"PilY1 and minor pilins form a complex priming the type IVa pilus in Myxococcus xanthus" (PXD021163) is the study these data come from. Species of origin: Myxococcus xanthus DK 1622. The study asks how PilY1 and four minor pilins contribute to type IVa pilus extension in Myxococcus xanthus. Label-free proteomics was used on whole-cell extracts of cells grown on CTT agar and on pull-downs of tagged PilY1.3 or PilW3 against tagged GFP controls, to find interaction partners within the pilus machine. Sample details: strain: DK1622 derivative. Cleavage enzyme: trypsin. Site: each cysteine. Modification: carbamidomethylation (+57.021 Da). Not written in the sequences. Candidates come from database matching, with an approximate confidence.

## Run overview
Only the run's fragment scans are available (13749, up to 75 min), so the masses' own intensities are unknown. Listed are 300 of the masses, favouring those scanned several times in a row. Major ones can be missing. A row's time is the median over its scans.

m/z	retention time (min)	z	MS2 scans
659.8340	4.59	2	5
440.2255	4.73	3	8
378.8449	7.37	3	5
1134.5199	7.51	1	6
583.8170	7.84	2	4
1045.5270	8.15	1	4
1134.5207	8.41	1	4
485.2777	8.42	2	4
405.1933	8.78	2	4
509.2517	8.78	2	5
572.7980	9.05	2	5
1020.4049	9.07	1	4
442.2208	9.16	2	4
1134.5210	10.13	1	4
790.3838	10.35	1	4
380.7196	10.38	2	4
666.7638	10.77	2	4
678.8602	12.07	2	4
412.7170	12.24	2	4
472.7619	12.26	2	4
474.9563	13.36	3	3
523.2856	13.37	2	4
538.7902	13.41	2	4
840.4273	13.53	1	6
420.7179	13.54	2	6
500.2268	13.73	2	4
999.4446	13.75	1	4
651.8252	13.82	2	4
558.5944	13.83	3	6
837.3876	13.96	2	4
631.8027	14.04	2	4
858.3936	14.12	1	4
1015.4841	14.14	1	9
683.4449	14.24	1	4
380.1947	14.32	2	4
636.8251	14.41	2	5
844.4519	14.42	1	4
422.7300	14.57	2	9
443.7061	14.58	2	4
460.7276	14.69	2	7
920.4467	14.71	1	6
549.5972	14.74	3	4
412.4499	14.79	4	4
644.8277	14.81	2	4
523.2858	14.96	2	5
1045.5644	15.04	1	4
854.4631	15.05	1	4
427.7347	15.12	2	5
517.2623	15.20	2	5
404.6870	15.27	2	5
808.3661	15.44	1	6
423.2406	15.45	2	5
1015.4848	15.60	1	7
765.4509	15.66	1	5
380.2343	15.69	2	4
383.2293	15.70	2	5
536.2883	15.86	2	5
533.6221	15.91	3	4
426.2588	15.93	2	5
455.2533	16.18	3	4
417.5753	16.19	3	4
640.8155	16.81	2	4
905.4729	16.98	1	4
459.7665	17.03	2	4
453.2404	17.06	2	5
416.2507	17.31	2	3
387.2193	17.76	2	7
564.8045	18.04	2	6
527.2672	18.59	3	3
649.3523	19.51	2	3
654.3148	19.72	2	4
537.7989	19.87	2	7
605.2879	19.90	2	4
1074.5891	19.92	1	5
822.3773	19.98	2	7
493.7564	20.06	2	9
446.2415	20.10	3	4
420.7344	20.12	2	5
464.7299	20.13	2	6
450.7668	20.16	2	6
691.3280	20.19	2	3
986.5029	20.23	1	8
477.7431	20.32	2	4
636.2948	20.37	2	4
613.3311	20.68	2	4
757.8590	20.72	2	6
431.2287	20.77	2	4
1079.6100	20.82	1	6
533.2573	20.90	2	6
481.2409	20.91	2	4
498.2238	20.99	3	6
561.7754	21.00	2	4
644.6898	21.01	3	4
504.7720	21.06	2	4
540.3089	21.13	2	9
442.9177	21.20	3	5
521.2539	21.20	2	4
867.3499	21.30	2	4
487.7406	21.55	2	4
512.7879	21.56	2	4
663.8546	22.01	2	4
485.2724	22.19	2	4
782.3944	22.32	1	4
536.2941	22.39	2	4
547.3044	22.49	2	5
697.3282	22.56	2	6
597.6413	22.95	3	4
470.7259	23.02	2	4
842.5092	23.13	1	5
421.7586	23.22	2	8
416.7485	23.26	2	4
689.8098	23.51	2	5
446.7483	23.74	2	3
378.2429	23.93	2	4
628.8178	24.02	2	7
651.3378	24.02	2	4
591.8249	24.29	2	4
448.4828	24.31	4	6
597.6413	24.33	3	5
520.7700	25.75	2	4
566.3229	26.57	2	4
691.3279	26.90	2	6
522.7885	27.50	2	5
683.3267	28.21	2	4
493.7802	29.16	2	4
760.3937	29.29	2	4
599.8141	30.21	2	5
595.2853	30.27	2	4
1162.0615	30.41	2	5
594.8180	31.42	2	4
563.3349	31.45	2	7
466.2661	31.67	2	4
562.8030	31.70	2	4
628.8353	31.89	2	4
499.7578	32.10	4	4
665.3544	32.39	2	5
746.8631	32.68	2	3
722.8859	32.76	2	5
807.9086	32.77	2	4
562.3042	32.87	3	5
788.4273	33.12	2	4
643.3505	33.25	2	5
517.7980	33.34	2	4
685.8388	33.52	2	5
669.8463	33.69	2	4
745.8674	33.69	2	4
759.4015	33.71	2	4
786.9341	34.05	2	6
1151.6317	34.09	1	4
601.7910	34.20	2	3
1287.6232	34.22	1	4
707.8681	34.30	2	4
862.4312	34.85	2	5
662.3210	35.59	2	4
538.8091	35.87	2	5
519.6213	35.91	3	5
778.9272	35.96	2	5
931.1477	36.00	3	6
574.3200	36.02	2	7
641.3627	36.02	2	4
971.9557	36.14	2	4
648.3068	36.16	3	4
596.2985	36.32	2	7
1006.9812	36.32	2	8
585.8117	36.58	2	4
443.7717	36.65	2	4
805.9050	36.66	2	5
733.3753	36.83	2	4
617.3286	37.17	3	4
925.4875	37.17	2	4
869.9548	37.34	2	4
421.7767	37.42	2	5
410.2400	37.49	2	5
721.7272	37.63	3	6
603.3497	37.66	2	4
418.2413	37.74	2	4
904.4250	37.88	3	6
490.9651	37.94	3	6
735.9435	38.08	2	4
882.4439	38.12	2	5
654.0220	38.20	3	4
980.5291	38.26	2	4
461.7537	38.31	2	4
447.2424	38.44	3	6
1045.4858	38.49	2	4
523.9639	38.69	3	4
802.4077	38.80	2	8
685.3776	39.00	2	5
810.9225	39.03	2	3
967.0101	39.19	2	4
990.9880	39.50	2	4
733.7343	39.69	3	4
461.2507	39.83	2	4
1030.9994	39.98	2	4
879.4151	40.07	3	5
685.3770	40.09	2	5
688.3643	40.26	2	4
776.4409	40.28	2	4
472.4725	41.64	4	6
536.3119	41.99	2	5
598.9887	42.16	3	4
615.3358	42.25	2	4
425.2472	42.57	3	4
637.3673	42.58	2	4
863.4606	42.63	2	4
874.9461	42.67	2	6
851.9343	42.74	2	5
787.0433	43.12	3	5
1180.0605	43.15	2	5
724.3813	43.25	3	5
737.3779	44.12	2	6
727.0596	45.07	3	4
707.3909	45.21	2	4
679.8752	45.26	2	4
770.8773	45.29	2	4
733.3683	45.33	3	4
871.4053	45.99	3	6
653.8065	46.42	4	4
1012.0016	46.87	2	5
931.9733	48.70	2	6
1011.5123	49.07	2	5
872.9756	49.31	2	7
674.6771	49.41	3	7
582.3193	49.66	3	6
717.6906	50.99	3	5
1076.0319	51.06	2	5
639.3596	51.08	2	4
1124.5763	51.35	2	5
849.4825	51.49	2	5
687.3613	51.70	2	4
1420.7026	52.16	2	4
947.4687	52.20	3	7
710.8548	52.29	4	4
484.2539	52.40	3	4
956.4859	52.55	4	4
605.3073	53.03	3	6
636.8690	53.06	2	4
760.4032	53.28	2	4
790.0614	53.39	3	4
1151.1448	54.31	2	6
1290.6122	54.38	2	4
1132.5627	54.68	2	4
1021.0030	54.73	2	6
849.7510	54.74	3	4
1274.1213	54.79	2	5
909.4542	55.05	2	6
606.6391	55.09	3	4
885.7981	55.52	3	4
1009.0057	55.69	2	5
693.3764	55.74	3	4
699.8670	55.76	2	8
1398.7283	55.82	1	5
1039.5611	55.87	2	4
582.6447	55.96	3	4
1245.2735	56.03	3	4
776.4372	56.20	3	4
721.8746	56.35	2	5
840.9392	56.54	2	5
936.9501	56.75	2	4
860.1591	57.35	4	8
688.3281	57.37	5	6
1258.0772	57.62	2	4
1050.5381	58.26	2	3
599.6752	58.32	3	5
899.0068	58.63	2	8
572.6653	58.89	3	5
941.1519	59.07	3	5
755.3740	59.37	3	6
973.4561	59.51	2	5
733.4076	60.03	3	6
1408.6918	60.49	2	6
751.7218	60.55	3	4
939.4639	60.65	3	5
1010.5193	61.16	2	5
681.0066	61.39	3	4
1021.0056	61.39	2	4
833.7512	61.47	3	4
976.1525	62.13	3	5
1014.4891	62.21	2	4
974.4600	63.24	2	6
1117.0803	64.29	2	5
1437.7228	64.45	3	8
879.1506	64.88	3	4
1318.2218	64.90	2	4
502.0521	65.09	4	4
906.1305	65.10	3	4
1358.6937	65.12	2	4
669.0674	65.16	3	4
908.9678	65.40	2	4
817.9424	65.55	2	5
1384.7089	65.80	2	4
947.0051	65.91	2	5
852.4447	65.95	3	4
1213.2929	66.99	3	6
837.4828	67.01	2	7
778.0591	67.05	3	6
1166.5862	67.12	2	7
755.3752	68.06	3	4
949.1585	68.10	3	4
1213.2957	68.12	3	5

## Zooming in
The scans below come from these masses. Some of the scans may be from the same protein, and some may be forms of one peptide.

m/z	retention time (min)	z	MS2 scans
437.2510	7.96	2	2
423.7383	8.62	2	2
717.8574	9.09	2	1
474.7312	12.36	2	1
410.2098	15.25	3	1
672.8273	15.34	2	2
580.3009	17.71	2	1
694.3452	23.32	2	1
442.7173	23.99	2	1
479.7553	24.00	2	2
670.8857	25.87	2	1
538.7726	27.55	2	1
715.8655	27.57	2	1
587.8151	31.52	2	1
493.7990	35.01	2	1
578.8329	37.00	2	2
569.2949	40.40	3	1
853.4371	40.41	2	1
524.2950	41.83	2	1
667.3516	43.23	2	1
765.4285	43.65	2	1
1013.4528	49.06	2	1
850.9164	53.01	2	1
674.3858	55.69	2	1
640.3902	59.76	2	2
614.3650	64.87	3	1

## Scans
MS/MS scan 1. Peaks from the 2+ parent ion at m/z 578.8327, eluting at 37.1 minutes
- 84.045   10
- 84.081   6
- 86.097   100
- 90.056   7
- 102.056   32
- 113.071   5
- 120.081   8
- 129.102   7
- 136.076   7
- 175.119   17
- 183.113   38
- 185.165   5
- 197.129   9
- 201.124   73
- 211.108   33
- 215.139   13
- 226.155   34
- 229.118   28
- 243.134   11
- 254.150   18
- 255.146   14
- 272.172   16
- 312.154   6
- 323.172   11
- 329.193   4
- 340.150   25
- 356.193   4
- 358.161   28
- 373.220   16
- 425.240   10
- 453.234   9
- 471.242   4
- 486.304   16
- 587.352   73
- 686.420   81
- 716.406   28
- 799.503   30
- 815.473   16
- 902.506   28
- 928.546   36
Plausible peptides:
1) EVEIVTLTPR (0.99)
Source protein: Efflux transporter, HAE1 family, MFP subunit (MXAN_5031, Q1D2D7)
Peak labels:
immonium L/I: 86.097
y_6: 686.420
a_2: 201.124
y_5: 587.352
y_8: 928.546
b_2-H2O: 211.108
a_1: 102.056
y_7: 799.503
b_2: 229.118
b_3: 358.161
b_3-H2O: 340.150
y_1: 175.119
y_4: 486.304
y_3: 373.220
y_2: 272.172
y_2-NH3: 255.146
int(TL): 215.139
int(EI): 243.134
immonium E-H2O: 84.045
b_4-H2O: 453.234
int(TL-H2O): 197.129
b_4: 471.242
y_3-NH3: 356.193

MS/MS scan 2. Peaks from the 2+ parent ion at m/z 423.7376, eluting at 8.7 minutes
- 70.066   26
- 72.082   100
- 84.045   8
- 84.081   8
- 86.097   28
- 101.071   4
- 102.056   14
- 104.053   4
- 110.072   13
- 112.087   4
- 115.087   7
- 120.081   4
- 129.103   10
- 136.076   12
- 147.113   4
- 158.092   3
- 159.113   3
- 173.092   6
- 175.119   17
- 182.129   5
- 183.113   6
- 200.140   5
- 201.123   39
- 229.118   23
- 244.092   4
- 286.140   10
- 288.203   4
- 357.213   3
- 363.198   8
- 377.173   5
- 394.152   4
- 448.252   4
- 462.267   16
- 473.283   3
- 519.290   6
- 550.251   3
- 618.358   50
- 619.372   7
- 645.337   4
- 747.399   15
Plausible peptides:
1) VEGVVTSR (0.99)
Source protein: Organic solvent tolerance protein (MXAN_2708, Q1D8U8)
Peak labels:
immonium V: 72.082
y_6: 618.358
a_2: 201.123
b_2: 229.118
y_1: 175.119
y_4: 462.267
y_7: 747.399
immonium E: 102.056
b_3: 286.140
immonium E-H2O: 84.045
y_3: 363.198
immonium R-NH3: 112.087
y_1-NH3: 158.092
int(GVVT): 357.213

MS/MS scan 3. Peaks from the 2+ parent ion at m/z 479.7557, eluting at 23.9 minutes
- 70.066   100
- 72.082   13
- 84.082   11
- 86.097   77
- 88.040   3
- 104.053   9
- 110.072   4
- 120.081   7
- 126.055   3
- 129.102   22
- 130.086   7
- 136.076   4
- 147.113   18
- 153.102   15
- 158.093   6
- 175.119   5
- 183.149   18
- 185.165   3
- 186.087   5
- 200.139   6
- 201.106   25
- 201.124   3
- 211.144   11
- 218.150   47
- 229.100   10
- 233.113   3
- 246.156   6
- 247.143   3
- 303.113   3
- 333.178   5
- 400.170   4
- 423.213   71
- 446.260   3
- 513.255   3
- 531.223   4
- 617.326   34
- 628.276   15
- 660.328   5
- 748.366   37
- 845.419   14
Plausible peptides:
1) LPMGNLDAK (0.99)
Source protein: GDP-mannose 4,6-dehydratase (gmd, Q1D1J6)
Peak labels:
immonium P: 70.066
immonium L/I: 86.097
y_8++: 423.213
y_2: 218.150
y_7: 748.366
y_6: 617.326
int(PM-CO): 201.106
y_1-H2O: 129.102
a_2: 183.149
y_1: 147.113
int(PMGNLD): 628.276
y_8: 845.419
immonium K-NH3: 84.082
b_2: 211.144
int(PM): 229.100
immonium M: 104.053
y_1-NH3: 130.086
y_2-H2O: 200.139
y_3: 333.178
int(MGN): 303.113
immonium D: 88.040
y_4: 446.260
y_2-NH3: 201.124

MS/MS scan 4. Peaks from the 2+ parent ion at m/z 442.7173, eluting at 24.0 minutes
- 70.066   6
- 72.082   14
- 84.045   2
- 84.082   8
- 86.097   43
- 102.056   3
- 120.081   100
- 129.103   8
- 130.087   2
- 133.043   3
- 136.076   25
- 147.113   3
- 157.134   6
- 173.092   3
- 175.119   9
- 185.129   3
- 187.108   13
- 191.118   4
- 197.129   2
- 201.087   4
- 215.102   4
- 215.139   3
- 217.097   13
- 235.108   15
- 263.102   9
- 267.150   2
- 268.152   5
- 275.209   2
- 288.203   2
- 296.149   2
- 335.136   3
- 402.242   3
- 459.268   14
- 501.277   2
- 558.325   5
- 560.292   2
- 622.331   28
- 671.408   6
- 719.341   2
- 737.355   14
Plausible peptides:
1) FDYGNLR (0.99)
Source protein: Uncharacterized protein (MXAN_1916, Q1DB13)
Peak labels:
immonium F: 120.081
immonium L/I: 86.097
y_5: 622.331
immonium Y: 136.076
a_2: 235.108
y_4: 459.268
y_6: 737.355
y_1: 175.119
b_2: 263.102
y_3: 402.242
int(YGN): 335.136
y_6-H2O: 719.341
y_2: 288.203

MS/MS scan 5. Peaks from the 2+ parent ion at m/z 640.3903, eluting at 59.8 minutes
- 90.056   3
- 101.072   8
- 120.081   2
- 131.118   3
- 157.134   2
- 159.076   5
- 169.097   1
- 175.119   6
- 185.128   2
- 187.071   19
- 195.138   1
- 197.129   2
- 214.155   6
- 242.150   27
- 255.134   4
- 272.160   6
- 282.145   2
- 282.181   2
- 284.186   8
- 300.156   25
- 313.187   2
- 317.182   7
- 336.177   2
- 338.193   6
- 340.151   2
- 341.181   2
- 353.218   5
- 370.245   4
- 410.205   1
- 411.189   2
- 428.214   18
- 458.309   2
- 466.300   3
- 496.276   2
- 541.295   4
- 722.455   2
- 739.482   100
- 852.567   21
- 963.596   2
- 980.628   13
Plausible peptides:
1) DALQIPALAIVR (0.99)
Source protein: Efflux transporter, HAE1 family, MFP subunit (MXAN_5031, Q1D2D7)
Peak labels:
y_7: 739.482
int(LQ): 242.150
b_3: 300.156
y_8: 852.567
b_2: 187.071
b_4: 428.214
y_9: 980.628
immonium Q: 101.072
y_1: 175.119
int(LQ-CO): 214.155
a_3: 272.160
int(PALA): 353.218
a_2: 159.076
y_7++: 370.245
b_5: 541.295
int(PALAI): 466.300
y_4: 458.309
y_7-NH3: 722.455
b_3-H2O: 282.145
y_9-NH3: 963.596
int(AL-CO): 157.134
int(ALQ): 313.187
b_4-NH3: 411.189
int(AL): 185.128
int(IPA): 282.181
int(PA): 169.097
b_4-H2O: 410.205

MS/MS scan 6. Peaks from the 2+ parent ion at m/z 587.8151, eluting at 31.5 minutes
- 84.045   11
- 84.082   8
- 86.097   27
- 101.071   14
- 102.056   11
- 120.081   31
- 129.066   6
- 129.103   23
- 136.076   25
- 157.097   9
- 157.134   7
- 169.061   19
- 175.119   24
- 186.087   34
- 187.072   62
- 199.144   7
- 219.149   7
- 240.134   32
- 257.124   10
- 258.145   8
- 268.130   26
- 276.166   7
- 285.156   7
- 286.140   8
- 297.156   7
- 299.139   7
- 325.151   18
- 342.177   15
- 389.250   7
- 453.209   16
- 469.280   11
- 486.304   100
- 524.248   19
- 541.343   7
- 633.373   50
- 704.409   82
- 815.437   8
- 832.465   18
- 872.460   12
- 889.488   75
Plausible peptides:
1) EGVGQAFPLTR (0.99)
Source protein: Membrane protein (MXAN_0350, Q1DFE9)
Peak labels:
y_4: 486.304
y_6: 704.409
y_8: 889.488
b_2: 187.072
y_5: 633.373
int(GQ): 186.087
immonium F: 120.081
immonium L/I: 86.097
b_3-H2O: 268.130
y_1: 175.119
int(GV-CO): 129.103
b_6-H2O: 524.248
b_2-H2O: 169.061
b_4-H2O: 325.151
y_7: 832.465
b_5-H2O: 453.209
int(GVGQ): 342.177
immonium Q: 101.071
y_8-NH3: 872.460
immonium E-H2O: 84.045
y_4-NH3: 469.280
a_1: 102.056
int(GQA): 257.124
int(GV): 157.097
b_3: 286.140
a_3: 258.145
y_7-NH3: 815.437
y_2: 276.166
y_3: 389.250
int(VGQ): 285.156

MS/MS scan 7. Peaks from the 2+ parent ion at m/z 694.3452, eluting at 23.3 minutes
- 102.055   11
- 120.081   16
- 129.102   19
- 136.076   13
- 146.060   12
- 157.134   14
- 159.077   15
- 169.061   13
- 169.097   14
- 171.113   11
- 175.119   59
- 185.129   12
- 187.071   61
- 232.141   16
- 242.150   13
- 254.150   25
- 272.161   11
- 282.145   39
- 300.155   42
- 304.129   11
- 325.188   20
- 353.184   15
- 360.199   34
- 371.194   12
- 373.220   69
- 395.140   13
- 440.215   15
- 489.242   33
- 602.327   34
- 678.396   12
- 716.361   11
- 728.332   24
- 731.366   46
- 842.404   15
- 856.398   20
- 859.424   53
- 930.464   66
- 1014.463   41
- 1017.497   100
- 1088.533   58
Plausible peptides:
1) EGLASAQELEQGR (0.99)
Source protein: Efflux transporter, HAE1 family, MFP subunit (MXAN_5031, Q1D2D7)
Peak labels:
y_9: 1017.497
y_8: 930.464
b_2: 187.071
y_1: 175.119
y_10: 1088.533
y_7: 859.424
y_6: 731.366
b_3: 300.155
b_3-H2O: 282.145
y_5: 602.327
y_3: 360.199
y_4: 489.242
y_2: 232.141
b_5-H2O: 440.215
b_4-H2O: 353.184
y_7-NH3: 842.404
a_2: 159.077
int(LA-CO): 157.134
b_2-H2O: 169.061
int(GLA): 242.150
int(LA): 185.129
b_4: 371.194
a_1: 102.055
int(GL): 171.113
a_3: 272.161

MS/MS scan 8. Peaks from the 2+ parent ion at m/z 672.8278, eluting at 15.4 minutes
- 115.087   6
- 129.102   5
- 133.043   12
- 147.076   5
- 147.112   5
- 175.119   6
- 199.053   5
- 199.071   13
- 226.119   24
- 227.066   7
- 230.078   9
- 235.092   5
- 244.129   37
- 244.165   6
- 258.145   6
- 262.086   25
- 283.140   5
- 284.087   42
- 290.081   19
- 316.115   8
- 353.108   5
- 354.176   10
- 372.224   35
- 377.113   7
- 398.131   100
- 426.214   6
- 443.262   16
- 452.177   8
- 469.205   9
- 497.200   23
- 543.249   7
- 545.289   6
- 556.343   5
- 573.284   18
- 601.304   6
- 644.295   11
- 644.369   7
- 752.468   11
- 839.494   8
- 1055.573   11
Plausible peptides:
1) CESESPVIAPQK (0.99)
Source protein: Lipoprotein (MXAN_3992, Q1D5A1)
Peak labels:
y_3: 372.224
a_2: 262.086
b_2: 290.081
y_4: 443.262
a_1: 133.043
y_7: 752.468
y_10: 1055.573
y_8: 839.494
b_3: 377.113
y_2-NH3: 258.145
y_1-H2O: 129.102
y_5: 556.343
y_1: 147.112

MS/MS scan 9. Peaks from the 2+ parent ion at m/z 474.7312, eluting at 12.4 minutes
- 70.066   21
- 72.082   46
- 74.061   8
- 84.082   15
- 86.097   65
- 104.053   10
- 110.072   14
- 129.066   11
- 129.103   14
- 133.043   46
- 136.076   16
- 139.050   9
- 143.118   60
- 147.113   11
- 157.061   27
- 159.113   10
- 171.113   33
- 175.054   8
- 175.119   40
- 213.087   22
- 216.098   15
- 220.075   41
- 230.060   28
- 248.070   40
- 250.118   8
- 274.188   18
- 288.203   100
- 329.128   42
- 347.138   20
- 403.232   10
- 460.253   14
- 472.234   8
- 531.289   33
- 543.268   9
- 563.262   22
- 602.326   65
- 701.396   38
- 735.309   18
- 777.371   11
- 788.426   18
Plausible peptides:
1) CSVAAGDLR (0.99)
Source protein: Lipoprotein (MXAN_3992, Q1D5A1)
Peak labels:
y_2: 288.203
immonium L/I: 86.097
y_6: 602.326
int(VA-CO): 143.118
immonium V: 72.082
a_1: 133.043
b_3-H2O: 329.128
a_2: 220.075
b_2: 248.070
y_1: 175.119
y_7: 701.396
int(VA): 171.113
y_5: 531.289
b_2-H2O: 230.060
b_3: 347.138
y_8: 788.426
y_4: 460.253
int(AG): 129.066
y_3: 403.232

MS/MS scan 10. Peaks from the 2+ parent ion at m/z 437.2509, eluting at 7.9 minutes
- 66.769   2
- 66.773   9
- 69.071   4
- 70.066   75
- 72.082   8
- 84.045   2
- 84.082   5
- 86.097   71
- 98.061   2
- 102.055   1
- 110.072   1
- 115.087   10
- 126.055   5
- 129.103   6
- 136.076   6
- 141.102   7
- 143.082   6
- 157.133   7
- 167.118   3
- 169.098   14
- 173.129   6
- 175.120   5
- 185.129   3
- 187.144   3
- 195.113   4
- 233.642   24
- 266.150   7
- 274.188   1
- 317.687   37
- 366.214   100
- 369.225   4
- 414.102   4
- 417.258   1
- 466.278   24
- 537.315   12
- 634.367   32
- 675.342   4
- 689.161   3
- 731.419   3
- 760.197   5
Plausible peptides:
1) AAPPAPPPR (0.99)
Source protein: Efflux transporter, HAE1 family, MFP subunit (MXAN_5031, Q1D2D7)
Peak labels:
y_7++: 366.214
immonium P: 70.066
y_6++: 317.687
y_6: 634.367
y_4++: 233.642
y_4: 466.278
int(AP): 169.098
y_5: 537.315
a_2: 115.087
int(AP-CO): 141.102
int(APP): 266.150
b_2: 143.082
y_1: 175.120
int(PP): 195.113
y_3: 369.225
int(PP-CO): 167.118
y_7: 731.419

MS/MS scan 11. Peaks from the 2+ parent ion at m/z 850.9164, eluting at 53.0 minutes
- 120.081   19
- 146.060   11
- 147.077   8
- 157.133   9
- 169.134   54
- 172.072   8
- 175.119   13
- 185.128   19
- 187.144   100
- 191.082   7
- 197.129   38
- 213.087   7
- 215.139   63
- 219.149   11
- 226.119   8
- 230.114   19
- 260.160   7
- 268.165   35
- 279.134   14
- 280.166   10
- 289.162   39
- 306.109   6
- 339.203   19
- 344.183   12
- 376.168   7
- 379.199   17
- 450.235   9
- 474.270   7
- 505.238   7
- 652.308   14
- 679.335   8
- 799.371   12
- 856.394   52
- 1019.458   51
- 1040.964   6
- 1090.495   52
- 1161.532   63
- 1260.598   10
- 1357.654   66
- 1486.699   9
Plausible peptides:
1) TLEPVAAYGFFTDNR (0.99)
Source protein: Uncharacterized protein (MXAN_1916, Q1DB13)
Peak labels:
a_2: 187.144
y_12: 1357.654
b_2: 215.139
y_10: 1161.532
y_7: 856.394
y_9: 1090.495
y_8: 1019.458
y_2: 289.162
b_2-H2O: 197.129
int(PVA): 268.165
int(PVAA): 339.203
immonium F: 120.081
y_5: 652.308
y_1: 175.119
b_3: 344.183
y_6: 799.371
y_11: 1260.598
y_13: 1486.699
y_12++: 679.335
y_4: 505.238

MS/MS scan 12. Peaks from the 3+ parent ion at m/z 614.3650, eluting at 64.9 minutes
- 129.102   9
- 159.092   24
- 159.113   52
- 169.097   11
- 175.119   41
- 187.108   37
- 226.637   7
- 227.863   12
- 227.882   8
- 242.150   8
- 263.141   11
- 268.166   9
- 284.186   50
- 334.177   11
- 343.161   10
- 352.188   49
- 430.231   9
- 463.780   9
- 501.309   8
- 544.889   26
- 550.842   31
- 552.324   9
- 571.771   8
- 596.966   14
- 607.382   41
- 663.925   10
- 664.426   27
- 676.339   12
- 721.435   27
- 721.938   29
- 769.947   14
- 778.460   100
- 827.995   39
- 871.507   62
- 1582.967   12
Plausible peptides:
1) VSVNDLIVKAVAMAVRR (0.99)
Source protein: Acetyltransferase component of pyruvate dehydrogenase complex (pdhC, Q1D8Y6)
Peak labels:
y_14++: 778.460
y_16++: 871.507
a_2: 159.113
y_11++: 607.382
y_1: 175.119
y_15++: 827.995
b_2: 187.108
y_10++: 550.842
y_13++ iso1: 721.938
y_13++: 721.435
y_14-NH3++: 769.947
b_2-H2O: 169.097
y_12++: 663.925
int(NDL): 343.161
b_3-H2O: 268.166
y_9++: 501.309
int(AVA): 242.150

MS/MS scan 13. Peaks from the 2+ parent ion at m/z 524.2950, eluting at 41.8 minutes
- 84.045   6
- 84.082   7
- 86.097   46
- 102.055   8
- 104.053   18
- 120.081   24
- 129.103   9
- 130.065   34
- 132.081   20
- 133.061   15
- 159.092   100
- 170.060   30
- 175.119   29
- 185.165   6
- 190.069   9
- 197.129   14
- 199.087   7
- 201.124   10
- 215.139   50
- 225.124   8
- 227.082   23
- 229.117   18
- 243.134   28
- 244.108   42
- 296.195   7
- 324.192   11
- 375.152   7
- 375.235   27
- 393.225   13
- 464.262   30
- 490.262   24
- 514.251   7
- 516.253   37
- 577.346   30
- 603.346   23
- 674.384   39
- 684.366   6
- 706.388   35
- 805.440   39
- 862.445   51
Plausible peptides:
1) ELVEIAFAR (0.99)
Source protein: GDP-mannose 4,6-dehydratase (gmd, Q1D1J6)
Peak labels:
a_2: 215.139
immonium L/I: 86.097
y_6: 706.388
y_4: 464.262
y_5: 577.346
y_1: 175.119
b_2: 243.134
immonium F: 120.081
y_3: 393.225
b_3-H2O: 324.192
b_2-H2O: 225.124
a_1: 102.055
immonium E-H2O: 84.045
Likely interfering peptide: WGMAIDLSR (2+, m/z 524.77): b_2 244.108, b_3 375.152, y_3 375.235, y_4 490.262, y_5 603.346, y_6 674.384, y_8 862.445

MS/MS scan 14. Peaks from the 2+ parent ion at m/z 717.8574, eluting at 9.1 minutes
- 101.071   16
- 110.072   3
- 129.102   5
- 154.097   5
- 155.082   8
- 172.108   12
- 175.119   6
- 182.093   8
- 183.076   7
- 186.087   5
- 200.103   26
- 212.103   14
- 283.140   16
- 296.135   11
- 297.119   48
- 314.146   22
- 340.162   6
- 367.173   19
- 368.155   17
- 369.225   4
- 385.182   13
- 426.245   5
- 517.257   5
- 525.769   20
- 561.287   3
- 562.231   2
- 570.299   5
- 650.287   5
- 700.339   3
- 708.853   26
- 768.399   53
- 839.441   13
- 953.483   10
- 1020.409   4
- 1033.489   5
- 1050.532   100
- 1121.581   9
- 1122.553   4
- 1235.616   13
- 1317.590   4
Plausible peptides:
1) QANAPNAPTGSGPPR (0.99)
Source protein: Efflux transporter, HAE1 family, MFP subunit (MXAN_5031, Q1D2D7)
Peak labels:
y_11: 1050.532
y_8: 768.399
b_3-NH3: 297.119
precursor-H2O++: 708.853
b_2: 200.103
b_3: 314.146
y_11++: 525.769
b_4-H2O: 367.173
b_4-NH3: 368.155
a_1: 101.071
int(NAP): 283.140
int(PN): 212.103
y_9: 839.441
b_4: 385.182
y_13: 1235.616
a_2: 172.108
b_3-H2O: 296.135
y_10: 953.483
y_12: 1121.581
b_2-H2O: 182.093
int(GP): 155.082
b_2-NH3: 183.076
y_1: 175.119
y_6: 570.299
y_4: 426.245
int(AN): 186.087
b_7-NH3: 650.287
y_11-NH3++: 517.257
y_3: 369.225
y_12++: 561.287

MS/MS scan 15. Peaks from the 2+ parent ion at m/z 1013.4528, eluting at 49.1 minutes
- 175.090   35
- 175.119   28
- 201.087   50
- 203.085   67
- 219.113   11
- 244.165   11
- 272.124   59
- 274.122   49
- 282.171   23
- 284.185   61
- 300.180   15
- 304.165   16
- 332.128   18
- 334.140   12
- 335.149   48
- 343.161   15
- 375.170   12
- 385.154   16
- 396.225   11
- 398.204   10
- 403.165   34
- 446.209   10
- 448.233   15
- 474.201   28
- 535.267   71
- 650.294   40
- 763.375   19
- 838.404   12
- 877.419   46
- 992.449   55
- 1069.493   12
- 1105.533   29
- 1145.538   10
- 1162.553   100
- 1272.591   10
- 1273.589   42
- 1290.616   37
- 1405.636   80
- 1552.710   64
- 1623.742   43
Plausible peptides:
1) AMAEAFDQGLDNLDSICR (0.99)
Source protein: Lipoprotein (MXAN_3992, Q1D5A1)
Peak labels:
y_10: 1162.553
y_12: 1405.636
y_4: 535.267
b_2: 203.085
y_13: 1552.710
int(AEA): 272.124
y_8: 992.449
int(AE): 201.087
b_3: 274.122
y_2: 335.149
y_7: 877.419
y_14: 1623.742
y_11-NH3: 1273.589
y_5: 650.294
y_11: 1290.616
a_2: 175.090
b_4: 403.165
y_9: 1105.533
b_5: 474.201
y_1: 175.119
y_6: 763.375
int(MAE): 332.128
b_4-H2O: 385.154
int(LDN): 343.161
y_3: 448.233
int(AFD): 334.140
a_4: 375.170
int(AF): 219.113
y_11-H2O: 1272.591
a_5: 446.209

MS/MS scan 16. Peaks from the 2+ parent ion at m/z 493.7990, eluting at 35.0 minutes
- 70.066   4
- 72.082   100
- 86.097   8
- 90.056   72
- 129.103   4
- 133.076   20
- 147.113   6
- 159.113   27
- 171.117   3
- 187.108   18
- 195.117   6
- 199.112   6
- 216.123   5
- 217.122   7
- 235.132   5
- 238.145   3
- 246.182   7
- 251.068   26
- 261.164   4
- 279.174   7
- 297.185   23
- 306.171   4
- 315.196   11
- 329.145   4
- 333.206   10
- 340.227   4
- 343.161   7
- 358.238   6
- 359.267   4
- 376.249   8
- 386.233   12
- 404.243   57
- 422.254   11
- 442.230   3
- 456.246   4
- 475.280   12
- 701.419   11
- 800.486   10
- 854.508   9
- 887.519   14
Plausible peptides:
1) VSVNDLIVK (0.99)
Source protein: Acetyltransferase component of pyruvate dehydrogenase complex (pdhC, Q1D8Y6)
Peak labels:
immonium V: 72.082
a_2: 159.113
b_2: 187.108
y_8: 887.519
y_6: 701.419
y_7: 800.486
immonium L/I: 86.097
int(NDL): 343.161
y_2: 246.182
y_1: 147.113
int(NDLI): 456.246
y_3: 359.267
y_1-H2O: 129.103
int(VND): 329.145
int(VNDL): 442.230

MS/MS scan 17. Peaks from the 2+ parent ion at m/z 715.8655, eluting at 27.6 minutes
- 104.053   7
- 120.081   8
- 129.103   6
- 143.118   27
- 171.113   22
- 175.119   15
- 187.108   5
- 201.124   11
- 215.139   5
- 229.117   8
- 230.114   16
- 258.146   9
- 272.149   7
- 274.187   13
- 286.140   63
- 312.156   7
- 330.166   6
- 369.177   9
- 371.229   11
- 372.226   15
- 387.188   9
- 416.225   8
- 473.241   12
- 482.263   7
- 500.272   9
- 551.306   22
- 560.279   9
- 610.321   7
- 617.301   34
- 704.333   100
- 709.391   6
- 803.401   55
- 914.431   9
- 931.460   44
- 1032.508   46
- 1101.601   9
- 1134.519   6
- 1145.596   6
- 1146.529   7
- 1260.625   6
Plausible peptides:
1) GLDLTQVSGSGPSGR (0.99)
Source protein: Acetyltransferase component of pyruvate dehydrogenase complex (pdhC, Q1D8Y6)
Peak labels:
y_8: 704.333
b_3: 286.140
y_9: 803.401
y_11: 1032.508
y_10: 931.460
y_7: 617.301
a_2: 143.118
b_2: 171.113
int(TQ): 230.114
y_1: 175.119
int(LD-CO): 201.124
b_5: 500.272
y_6: 560.279
a_3: 258.146
y_10-NH3: 914.431
int(LD): 229.117
y_4: 416.225
b_6-H2O: 610.321
int(DLT-H2O): 312.156
b_5-H2O: 482.263
b_7-H2O: 709.391
y_13: 1260.625
y_12: 1145.596
int(DLT): 330.166
int(LT): 215.139
int(VS): 187.108

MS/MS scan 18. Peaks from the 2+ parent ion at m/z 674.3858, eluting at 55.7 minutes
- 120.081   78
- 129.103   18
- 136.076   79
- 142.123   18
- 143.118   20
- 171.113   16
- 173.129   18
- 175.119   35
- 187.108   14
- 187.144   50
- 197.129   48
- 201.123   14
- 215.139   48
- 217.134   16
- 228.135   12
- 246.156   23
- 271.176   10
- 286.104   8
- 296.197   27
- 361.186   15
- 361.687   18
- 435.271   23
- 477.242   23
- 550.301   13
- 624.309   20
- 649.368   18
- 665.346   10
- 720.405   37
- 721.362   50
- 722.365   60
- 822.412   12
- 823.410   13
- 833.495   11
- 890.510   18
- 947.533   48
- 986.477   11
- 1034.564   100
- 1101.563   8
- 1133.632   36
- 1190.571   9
Plausible peptides:
1) LTVSGGLAVDFLR (0.99)
Source protein: Uncharacterized protein (MXAN_1916, Q1DB13)
Peak labels:
y_10: 1034.564
immonium F: 120.081
a_2: 187.144
b_2-H2O: 197.129
y_9: 947.533
b_2: 215.139
y_6: 720.405
y_11: 1133.632
y_1: 175.119
b_3-H2O: 296.197
y_3: 435.271
int(GL-CO): 143.118
int(TV-CO): 173.129
y_8: 890.510
y_5: 649.368
int(GL): 171.113
int(VS): 187.108
int(TV): 201.123
y_4: 550.301
int(GGL): 228.135
y_7: 833.495
y_2-NH3: 271.176
Likely interfering peptide: ITDSLAAGVGFYTPFGASSR (3+, m/z 673.01): y_5 477.242, y_6 624.309, y_7 721.362, y_8 822.412

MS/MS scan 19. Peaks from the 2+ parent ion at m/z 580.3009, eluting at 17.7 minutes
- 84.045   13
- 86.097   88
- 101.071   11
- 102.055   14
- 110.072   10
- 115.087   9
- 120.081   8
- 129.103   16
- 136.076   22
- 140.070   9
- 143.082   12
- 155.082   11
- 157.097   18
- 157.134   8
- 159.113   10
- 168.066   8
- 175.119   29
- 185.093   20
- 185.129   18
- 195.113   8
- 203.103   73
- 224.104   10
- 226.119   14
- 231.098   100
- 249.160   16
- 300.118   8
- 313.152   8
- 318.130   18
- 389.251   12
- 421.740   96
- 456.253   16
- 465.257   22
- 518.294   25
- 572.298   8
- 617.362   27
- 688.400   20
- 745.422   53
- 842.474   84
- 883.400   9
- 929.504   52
Plausible peptides:
1) TESPGAVETLR (0.99)
Source protein: Membrane protein (MXAN_0350, Q1DFE9)
Peak labels:
b_2: 231.098
y_8++: 421.740
immonium L/I: 86.097
y_8: 842.474
a_2: 203.103
y_7: 745.422
y_9: 929.504
y_1: 175.119
y_5: 617.362
y_4: 518.294
y_9++: 465.257
int(SP): 185.093
y_6: 688.400
int(SP-CO): 157.097
b_3: 318.130
y_9-H2O++: 456.253
immonium E: 102.055
int(PGA): 226.119
immonium E-H2O: 84.045
y_3: 389.251
int(PG): 155.082
int(SPGA): 313.152
b_3-H2O: 300.118

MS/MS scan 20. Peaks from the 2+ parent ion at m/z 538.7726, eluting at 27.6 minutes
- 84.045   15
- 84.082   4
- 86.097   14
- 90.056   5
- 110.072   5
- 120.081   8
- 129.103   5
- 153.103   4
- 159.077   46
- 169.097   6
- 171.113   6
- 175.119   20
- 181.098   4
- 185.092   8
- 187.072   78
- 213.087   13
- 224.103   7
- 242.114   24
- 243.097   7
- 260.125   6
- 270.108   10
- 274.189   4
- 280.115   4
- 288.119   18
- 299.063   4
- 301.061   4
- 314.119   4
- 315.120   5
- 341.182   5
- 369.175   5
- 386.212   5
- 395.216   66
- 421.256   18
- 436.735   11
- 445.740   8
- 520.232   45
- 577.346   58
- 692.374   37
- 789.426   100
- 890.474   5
Plausible peptides:
1) DATPDGVFVR (0.99)
Source protein: Lipoprotein (MXAN_3992, Q1D5A1)
Peak labels:
y_7: 789.426
b_2: 187.072
y_7++: 395.216
y_5: 577.346
a_2: 159.077
y_6: 692.374
y_1: 175.119
b_3: 288.119
y_3: 421.256
int(PD): 213.087
y_8-H2O++: 436.735
b_3-H2O: 270.108
y_8++: 445.740
immonium F: 120.081
int(PD-CO): 185.092
a_3: 260.125
y_8: 890.474
y_7-H2O++: 386.212
int(PDGV): 369.175
y_2: 274.189

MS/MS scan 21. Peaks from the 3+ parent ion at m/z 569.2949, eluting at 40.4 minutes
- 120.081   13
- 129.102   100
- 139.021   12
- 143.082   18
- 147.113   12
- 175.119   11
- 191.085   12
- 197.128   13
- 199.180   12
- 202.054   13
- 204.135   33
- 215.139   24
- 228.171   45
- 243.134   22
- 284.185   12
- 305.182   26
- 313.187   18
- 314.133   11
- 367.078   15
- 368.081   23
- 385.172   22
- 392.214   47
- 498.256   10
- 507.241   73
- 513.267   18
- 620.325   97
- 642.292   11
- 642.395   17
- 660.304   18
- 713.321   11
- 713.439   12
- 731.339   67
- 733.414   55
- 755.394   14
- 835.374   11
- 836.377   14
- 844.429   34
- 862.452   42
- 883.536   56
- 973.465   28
Plausible peptides:
1) SMKPDTALEILDSTGK (0.99)
Source protein: Efflux transporter, HAE1 family, MFP subunit (MXAN_5031, Q1D2D7)
Peak labels:
y_1-H2O: 129.102
y_6: 620.325
y_5: 507.241
b_7: 731.339
y_7: 733.414
y_4: 392.214
y_8: 862.452
b_8: 844.429
y_2: 204.135
b_9: 973.465
y_3: 305.182
int(LE-CO): 215.139
int(PDTA): 385.172
int(LE): 243.134
b_6: 660.304
a_2: 191.085
y_1: 147.113
int(PDT): 314.133
b_6-H2O: 642.292
int(PDTAL): 498.256

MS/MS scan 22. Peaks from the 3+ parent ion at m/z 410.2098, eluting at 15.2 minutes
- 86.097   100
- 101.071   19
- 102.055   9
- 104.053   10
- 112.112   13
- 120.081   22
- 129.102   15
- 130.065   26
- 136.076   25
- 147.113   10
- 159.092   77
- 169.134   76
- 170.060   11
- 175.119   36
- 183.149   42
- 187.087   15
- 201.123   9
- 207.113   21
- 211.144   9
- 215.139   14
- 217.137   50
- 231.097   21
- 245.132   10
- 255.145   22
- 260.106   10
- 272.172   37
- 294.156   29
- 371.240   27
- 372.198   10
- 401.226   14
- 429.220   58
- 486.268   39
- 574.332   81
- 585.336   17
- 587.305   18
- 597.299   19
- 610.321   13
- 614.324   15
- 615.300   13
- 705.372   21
Plausible peptides:
1) RGTGGWQDVPR (0.99)
Source protein: Lipoprotein (MXAN_3573, Q1D6G0)
Peak labels:
immonium W: 159.092
b_5: 429.220
y_4: 486.268
y_2: 272.172
y_1: 175.119
y_3: 371.240
y_2-NH3: 255.145
immonium Q: 101.071
a_6: 587.305
y_5: 614.324
a_5: 401.226
b_6: 615.300
b_4: 372.198

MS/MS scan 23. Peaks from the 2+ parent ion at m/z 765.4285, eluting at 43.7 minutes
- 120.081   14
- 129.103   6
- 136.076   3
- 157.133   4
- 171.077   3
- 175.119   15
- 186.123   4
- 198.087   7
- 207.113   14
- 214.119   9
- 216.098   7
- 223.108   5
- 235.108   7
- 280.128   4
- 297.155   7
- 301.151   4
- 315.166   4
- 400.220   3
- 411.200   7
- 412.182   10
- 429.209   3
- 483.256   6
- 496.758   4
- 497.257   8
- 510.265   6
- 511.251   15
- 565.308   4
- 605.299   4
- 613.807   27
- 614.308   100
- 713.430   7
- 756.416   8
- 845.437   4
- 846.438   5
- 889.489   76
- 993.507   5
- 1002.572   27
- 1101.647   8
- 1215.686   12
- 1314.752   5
Plausible peptides:
1) QSVNVLPQVAGYVR (0.99)
Source protein: Efflux transporter, HAE1 family, MFP subunit (MXAN_5031, Q1D2D7)
Peak labels:
y_8: 889.489
y_9: 1002.572
b_5-NH3: 511.251
y_1: 175.119
y_11: 1215.686
b_4-NH3: 412.182
int(VN): 214.119
precursor-H2O++: 756.416
y_10: 1101.647
b_2: 216.098
b_4-H2O: 411.200
b_3-H2O: 297.155
b_2-H2O: 198.087
b_5-H2O: 510.265
y_12: 1314.752
b_3: 315.166
y_5: 565.308
int(VN-CO): 186.123
int(SVN): 301.151
b_4: 429.209
immonium Y: 136.076
int(SVNV): 400.220

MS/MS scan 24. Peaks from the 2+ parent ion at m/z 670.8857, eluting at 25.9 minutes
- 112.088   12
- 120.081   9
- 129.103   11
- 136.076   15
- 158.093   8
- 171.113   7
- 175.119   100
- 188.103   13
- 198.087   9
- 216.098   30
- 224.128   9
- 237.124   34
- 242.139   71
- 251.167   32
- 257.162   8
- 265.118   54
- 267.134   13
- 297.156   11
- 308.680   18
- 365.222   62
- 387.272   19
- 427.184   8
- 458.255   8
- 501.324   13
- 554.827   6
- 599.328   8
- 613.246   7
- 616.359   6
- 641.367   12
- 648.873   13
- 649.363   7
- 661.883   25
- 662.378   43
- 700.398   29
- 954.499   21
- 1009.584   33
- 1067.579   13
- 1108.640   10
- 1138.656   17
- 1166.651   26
Plausible peptides:
1) NTVGLRPSELVR (0.90)
Source protein: Efflux transporter, HAE1 family, MFP subunit (MXAN_5031, Q1D2D7)
Peak labels:
y_1: 175.119
precursor-NH3++: 662.378
y_9-NH3: 1009.584
b_2: 216.098
y_6: 700.398
b_11: 1166.651
precursor-H2O++: 661.883
b_9: 954.499
y_3: 387.272
a_11: 1138.656
b_10: 1067.579
a_2: 188.103
b_6: 641.367
immonium R-NH3: 112.088
b_3-H2O: 297.156
y_10-NH3: 1108.640
b_2-H2O: 198.087
y_2-NH3: 257.162
y_1-NH3: 158.093
int(GL): 171.113
y_10-NH3++: 554.827

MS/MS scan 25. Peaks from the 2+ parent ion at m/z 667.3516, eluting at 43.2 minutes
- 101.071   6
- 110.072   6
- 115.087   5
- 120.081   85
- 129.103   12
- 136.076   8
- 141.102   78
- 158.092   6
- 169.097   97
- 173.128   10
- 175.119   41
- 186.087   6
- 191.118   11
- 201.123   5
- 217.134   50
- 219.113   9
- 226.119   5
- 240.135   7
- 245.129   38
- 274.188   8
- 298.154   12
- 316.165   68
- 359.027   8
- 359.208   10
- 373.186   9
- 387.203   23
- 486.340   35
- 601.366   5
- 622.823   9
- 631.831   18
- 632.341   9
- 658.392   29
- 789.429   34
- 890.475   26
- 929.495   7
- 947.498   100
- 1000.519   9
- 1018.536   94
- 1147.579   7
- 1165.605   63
Plausible peptides:
1) APFAGTMGDVLVR (0.99)
Source protein: Efflux transporter, HAE1 family, MFP subunit (MXAN_5031, Q1D2D7)
Peak labels:
y_9: 947.498
b_2: 169.097
y_10: 1018.536
immonium F: 120.081
a_2: 141.102
b_3: 316.165
y_11: 1165.605
int(PF-CO): 217.134
y_1: 175.119
int(PF): 245.129
y_4: 486.340
y_7: 789.429
y_6: 658.392
y_8: 890.475
b_4: 387.203
y_12++: 631.831
b_3-H2O: 298.154
int(FA-CO): 191.118
a_4: 359.208
y_10-H2O: 1000.519
y_12-H2O++: 622.823
int(FA): 219.113
int(PFAG): 373.186
y_2: 274.188
y_9-H2O: 929.495
y_1-NH3: 158.092
y_5: 601.366

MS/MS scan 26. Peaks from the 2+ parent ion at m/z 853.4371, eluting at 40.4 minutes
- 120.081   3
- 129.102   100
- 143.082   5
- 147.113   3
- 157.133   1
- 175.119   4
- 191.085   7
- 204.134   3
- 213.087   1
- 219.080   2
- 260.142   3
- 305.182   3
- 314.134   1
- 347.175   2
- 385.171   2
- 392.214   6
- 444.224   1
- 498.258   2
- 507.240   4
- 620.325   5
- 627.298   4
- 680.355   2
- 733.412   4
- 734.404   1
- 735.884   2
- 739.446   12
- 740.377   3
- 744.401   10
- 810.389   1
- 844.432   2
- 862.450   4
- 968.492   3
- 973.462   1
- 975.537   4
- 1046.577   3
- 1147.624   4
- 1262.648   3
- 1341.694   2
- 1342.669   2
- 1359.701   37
Same neutral mass as scan 21, in a different charge state and at about the same time. Recurring here: scan 21's y_1, y_2, y_3, y_4, y_5, y_6, y_7 and y_8.
Plausible peptides:
1) SMKPDTALEILDSTGK (0.99)
Source protein: Efflux transporter, HAE1 family, MFP subunit (MXAN_5031, Q1D2D7)
Peak labels:
y_1-H2O: 129.102
y_13: 1359.701
y_14++: 744.401
a_2: 191.085
y_4: 392.214
y_6: 620.325
int(PDTALE): 627.298
y_8: 862.450
y_5: 507.240
y_7: 733.412
y_11: 1147.624
y_9: 975.537
y_2: 204.134
int(MK): 260.142
y_3: 305.182
y_12: 1262.648
y_1: 147.113
y_10: 1046.577
y_13-H2O: 1341.694
b_2: 219.080
int(PDTA): 385.171
b_3: 347.175
int(PDTAL): 498.258
y_13++: 680.355
y_13-NH3: 1342.669
y_14-NH3++: 735.884
b_9: 973.462
int(PD): 213.087
int(PDT): 314.134
b_4: 444.224

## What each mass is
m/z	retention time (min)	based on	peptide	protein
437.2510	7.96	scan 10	AAPPAPPPR	Efflux transporter, HAE1 family, MFP subunit (Q1D2D7)
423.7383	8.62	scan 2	VEGVVTSR	Organic solvent tolerance protein (Q1D8U8)
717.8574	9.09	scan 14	QANAPNAPTGSGPPR	Efflux transporter, HAE1 family, MFP subunit (Q1D2D7)
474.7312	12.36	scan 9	CSVAAGDLR	Lipoprotein (Q1D5A1)
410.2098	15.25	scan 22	RGTGGWQDVPR	Lipoprotein (Q1D6G0)
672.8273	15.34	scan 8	CESESPVIAPQK	Lipoprotein (Q1D5A1)
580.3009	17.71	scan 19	TESPGAVETLR	Membrane protein (Q1DFE9)
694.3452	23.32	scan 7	EGLASAQELEQGR	Efflux transporter, HAE1 family, MFP subunit (Q1D2D7)
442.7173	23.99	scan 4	FDYGNLR	Uncharacterized protein (Q1DB13)
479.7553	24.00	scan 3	LPMGNLDAK	gmd
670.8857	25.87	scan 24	NTVGLRPSELVR	Efflux transporter, HAE1 family, MFP subunit (Q1D2D7)
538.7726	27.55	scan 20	DATPDGVFVR	Lipoprotein (Q1D5A1)
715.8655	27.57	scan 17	GLDLTQVSGSGPSGR	pdhC
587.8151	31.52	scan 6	EGVGQAFPLTR	Membrane protein (Q1DFE9)
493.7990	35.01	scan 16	VSVNDLIVK	pdhC
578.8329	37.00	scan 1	EVEIVTLTPR	Efflux transporter, HAE1 family, MFP subunit (Q1D2D7)
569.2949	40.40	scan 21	SMKPDTALEILDSTGK	Efflux transporter, HAE1 family, MFP subunit (Q1D2D7)
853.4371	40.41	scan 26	SMKPDTALEILDSTGK	Efflux transporter, HAE1 family, MFP subunit (Q1D2D7)
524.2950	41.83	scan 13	ELVEIAFAR	gmd
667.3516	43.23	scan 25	APFAGTMGDVLVR	Efflux transporter, HAE1 family, MFP subunit (Q1D2D7)
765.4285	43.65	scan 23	QSVNVLPQVAGYVR	Efflux transporter, HAE1 family, MFP subunit (Q1D2D7)
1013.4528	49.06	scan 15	AMAEAFDQGLDNLDSICR	Lipoprotein (Q1D5A1)
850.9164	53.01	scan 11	TLEPVAAYGFFTDNR	Uncharacterized protein (Q1DB13)
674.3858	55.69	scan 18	LTVSGGLAVDFLR	Uncharacterized protein (Q1DB13)
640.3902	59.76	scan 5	DALQIPALAIVR	Efflux transporter, HAE1 family, MFP subunit (Q1D2D7)
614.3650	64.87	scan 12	VSVNDLIVKAVAMAVRR	pdhC

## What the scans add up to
- Scans 1, 5, 7, 10, 14, 21, 23, 24, 25 and 26: 9 peptides of Efflux transporter, HAE1 family, MFP subunit (MXAN_5031, Q1D2D7). These scans cover residues 18-36, 52-65, 123-135, 166-178, 211-226, 255-266, 275-286 and 350-364 of its 377 residues.
- Scans 3 and 13: 2 peptides of GDP-mannose 4,6-dehydratase (gmd, Q1D1J6). These scans cover residues 208-216 and 253-261 of its 324 residues.
- Scans 4, 11 and 18: 3 peptides of Uncharacterized protein (MXAN_1916, Q1DB13). These scans cover residues 223-229, 323-337 and 350-362 of its 421 residues.
- Scans 6 and 19: 2 peptides of Membrane protein (MXAN_0350, Q1DFE9). These scans cover residues 262-272 and 470-480 of its 540 residues.
- Scans 8, 9, 15 and 20: 4 peptides of Lipoprotein (MXAN_3992, Q1D5A1). These scans cover residues 57-68, 296-305, 321-338 and 383-391 of its 426 residues.
- Scans 12, 16 and 17: 3 peptides of Acetyltransferase component of pyruvate dehydrogenase complex (pdhC, Q1D8Y6). These scans cover residues 255-269 and 356-372 of its 527 residues.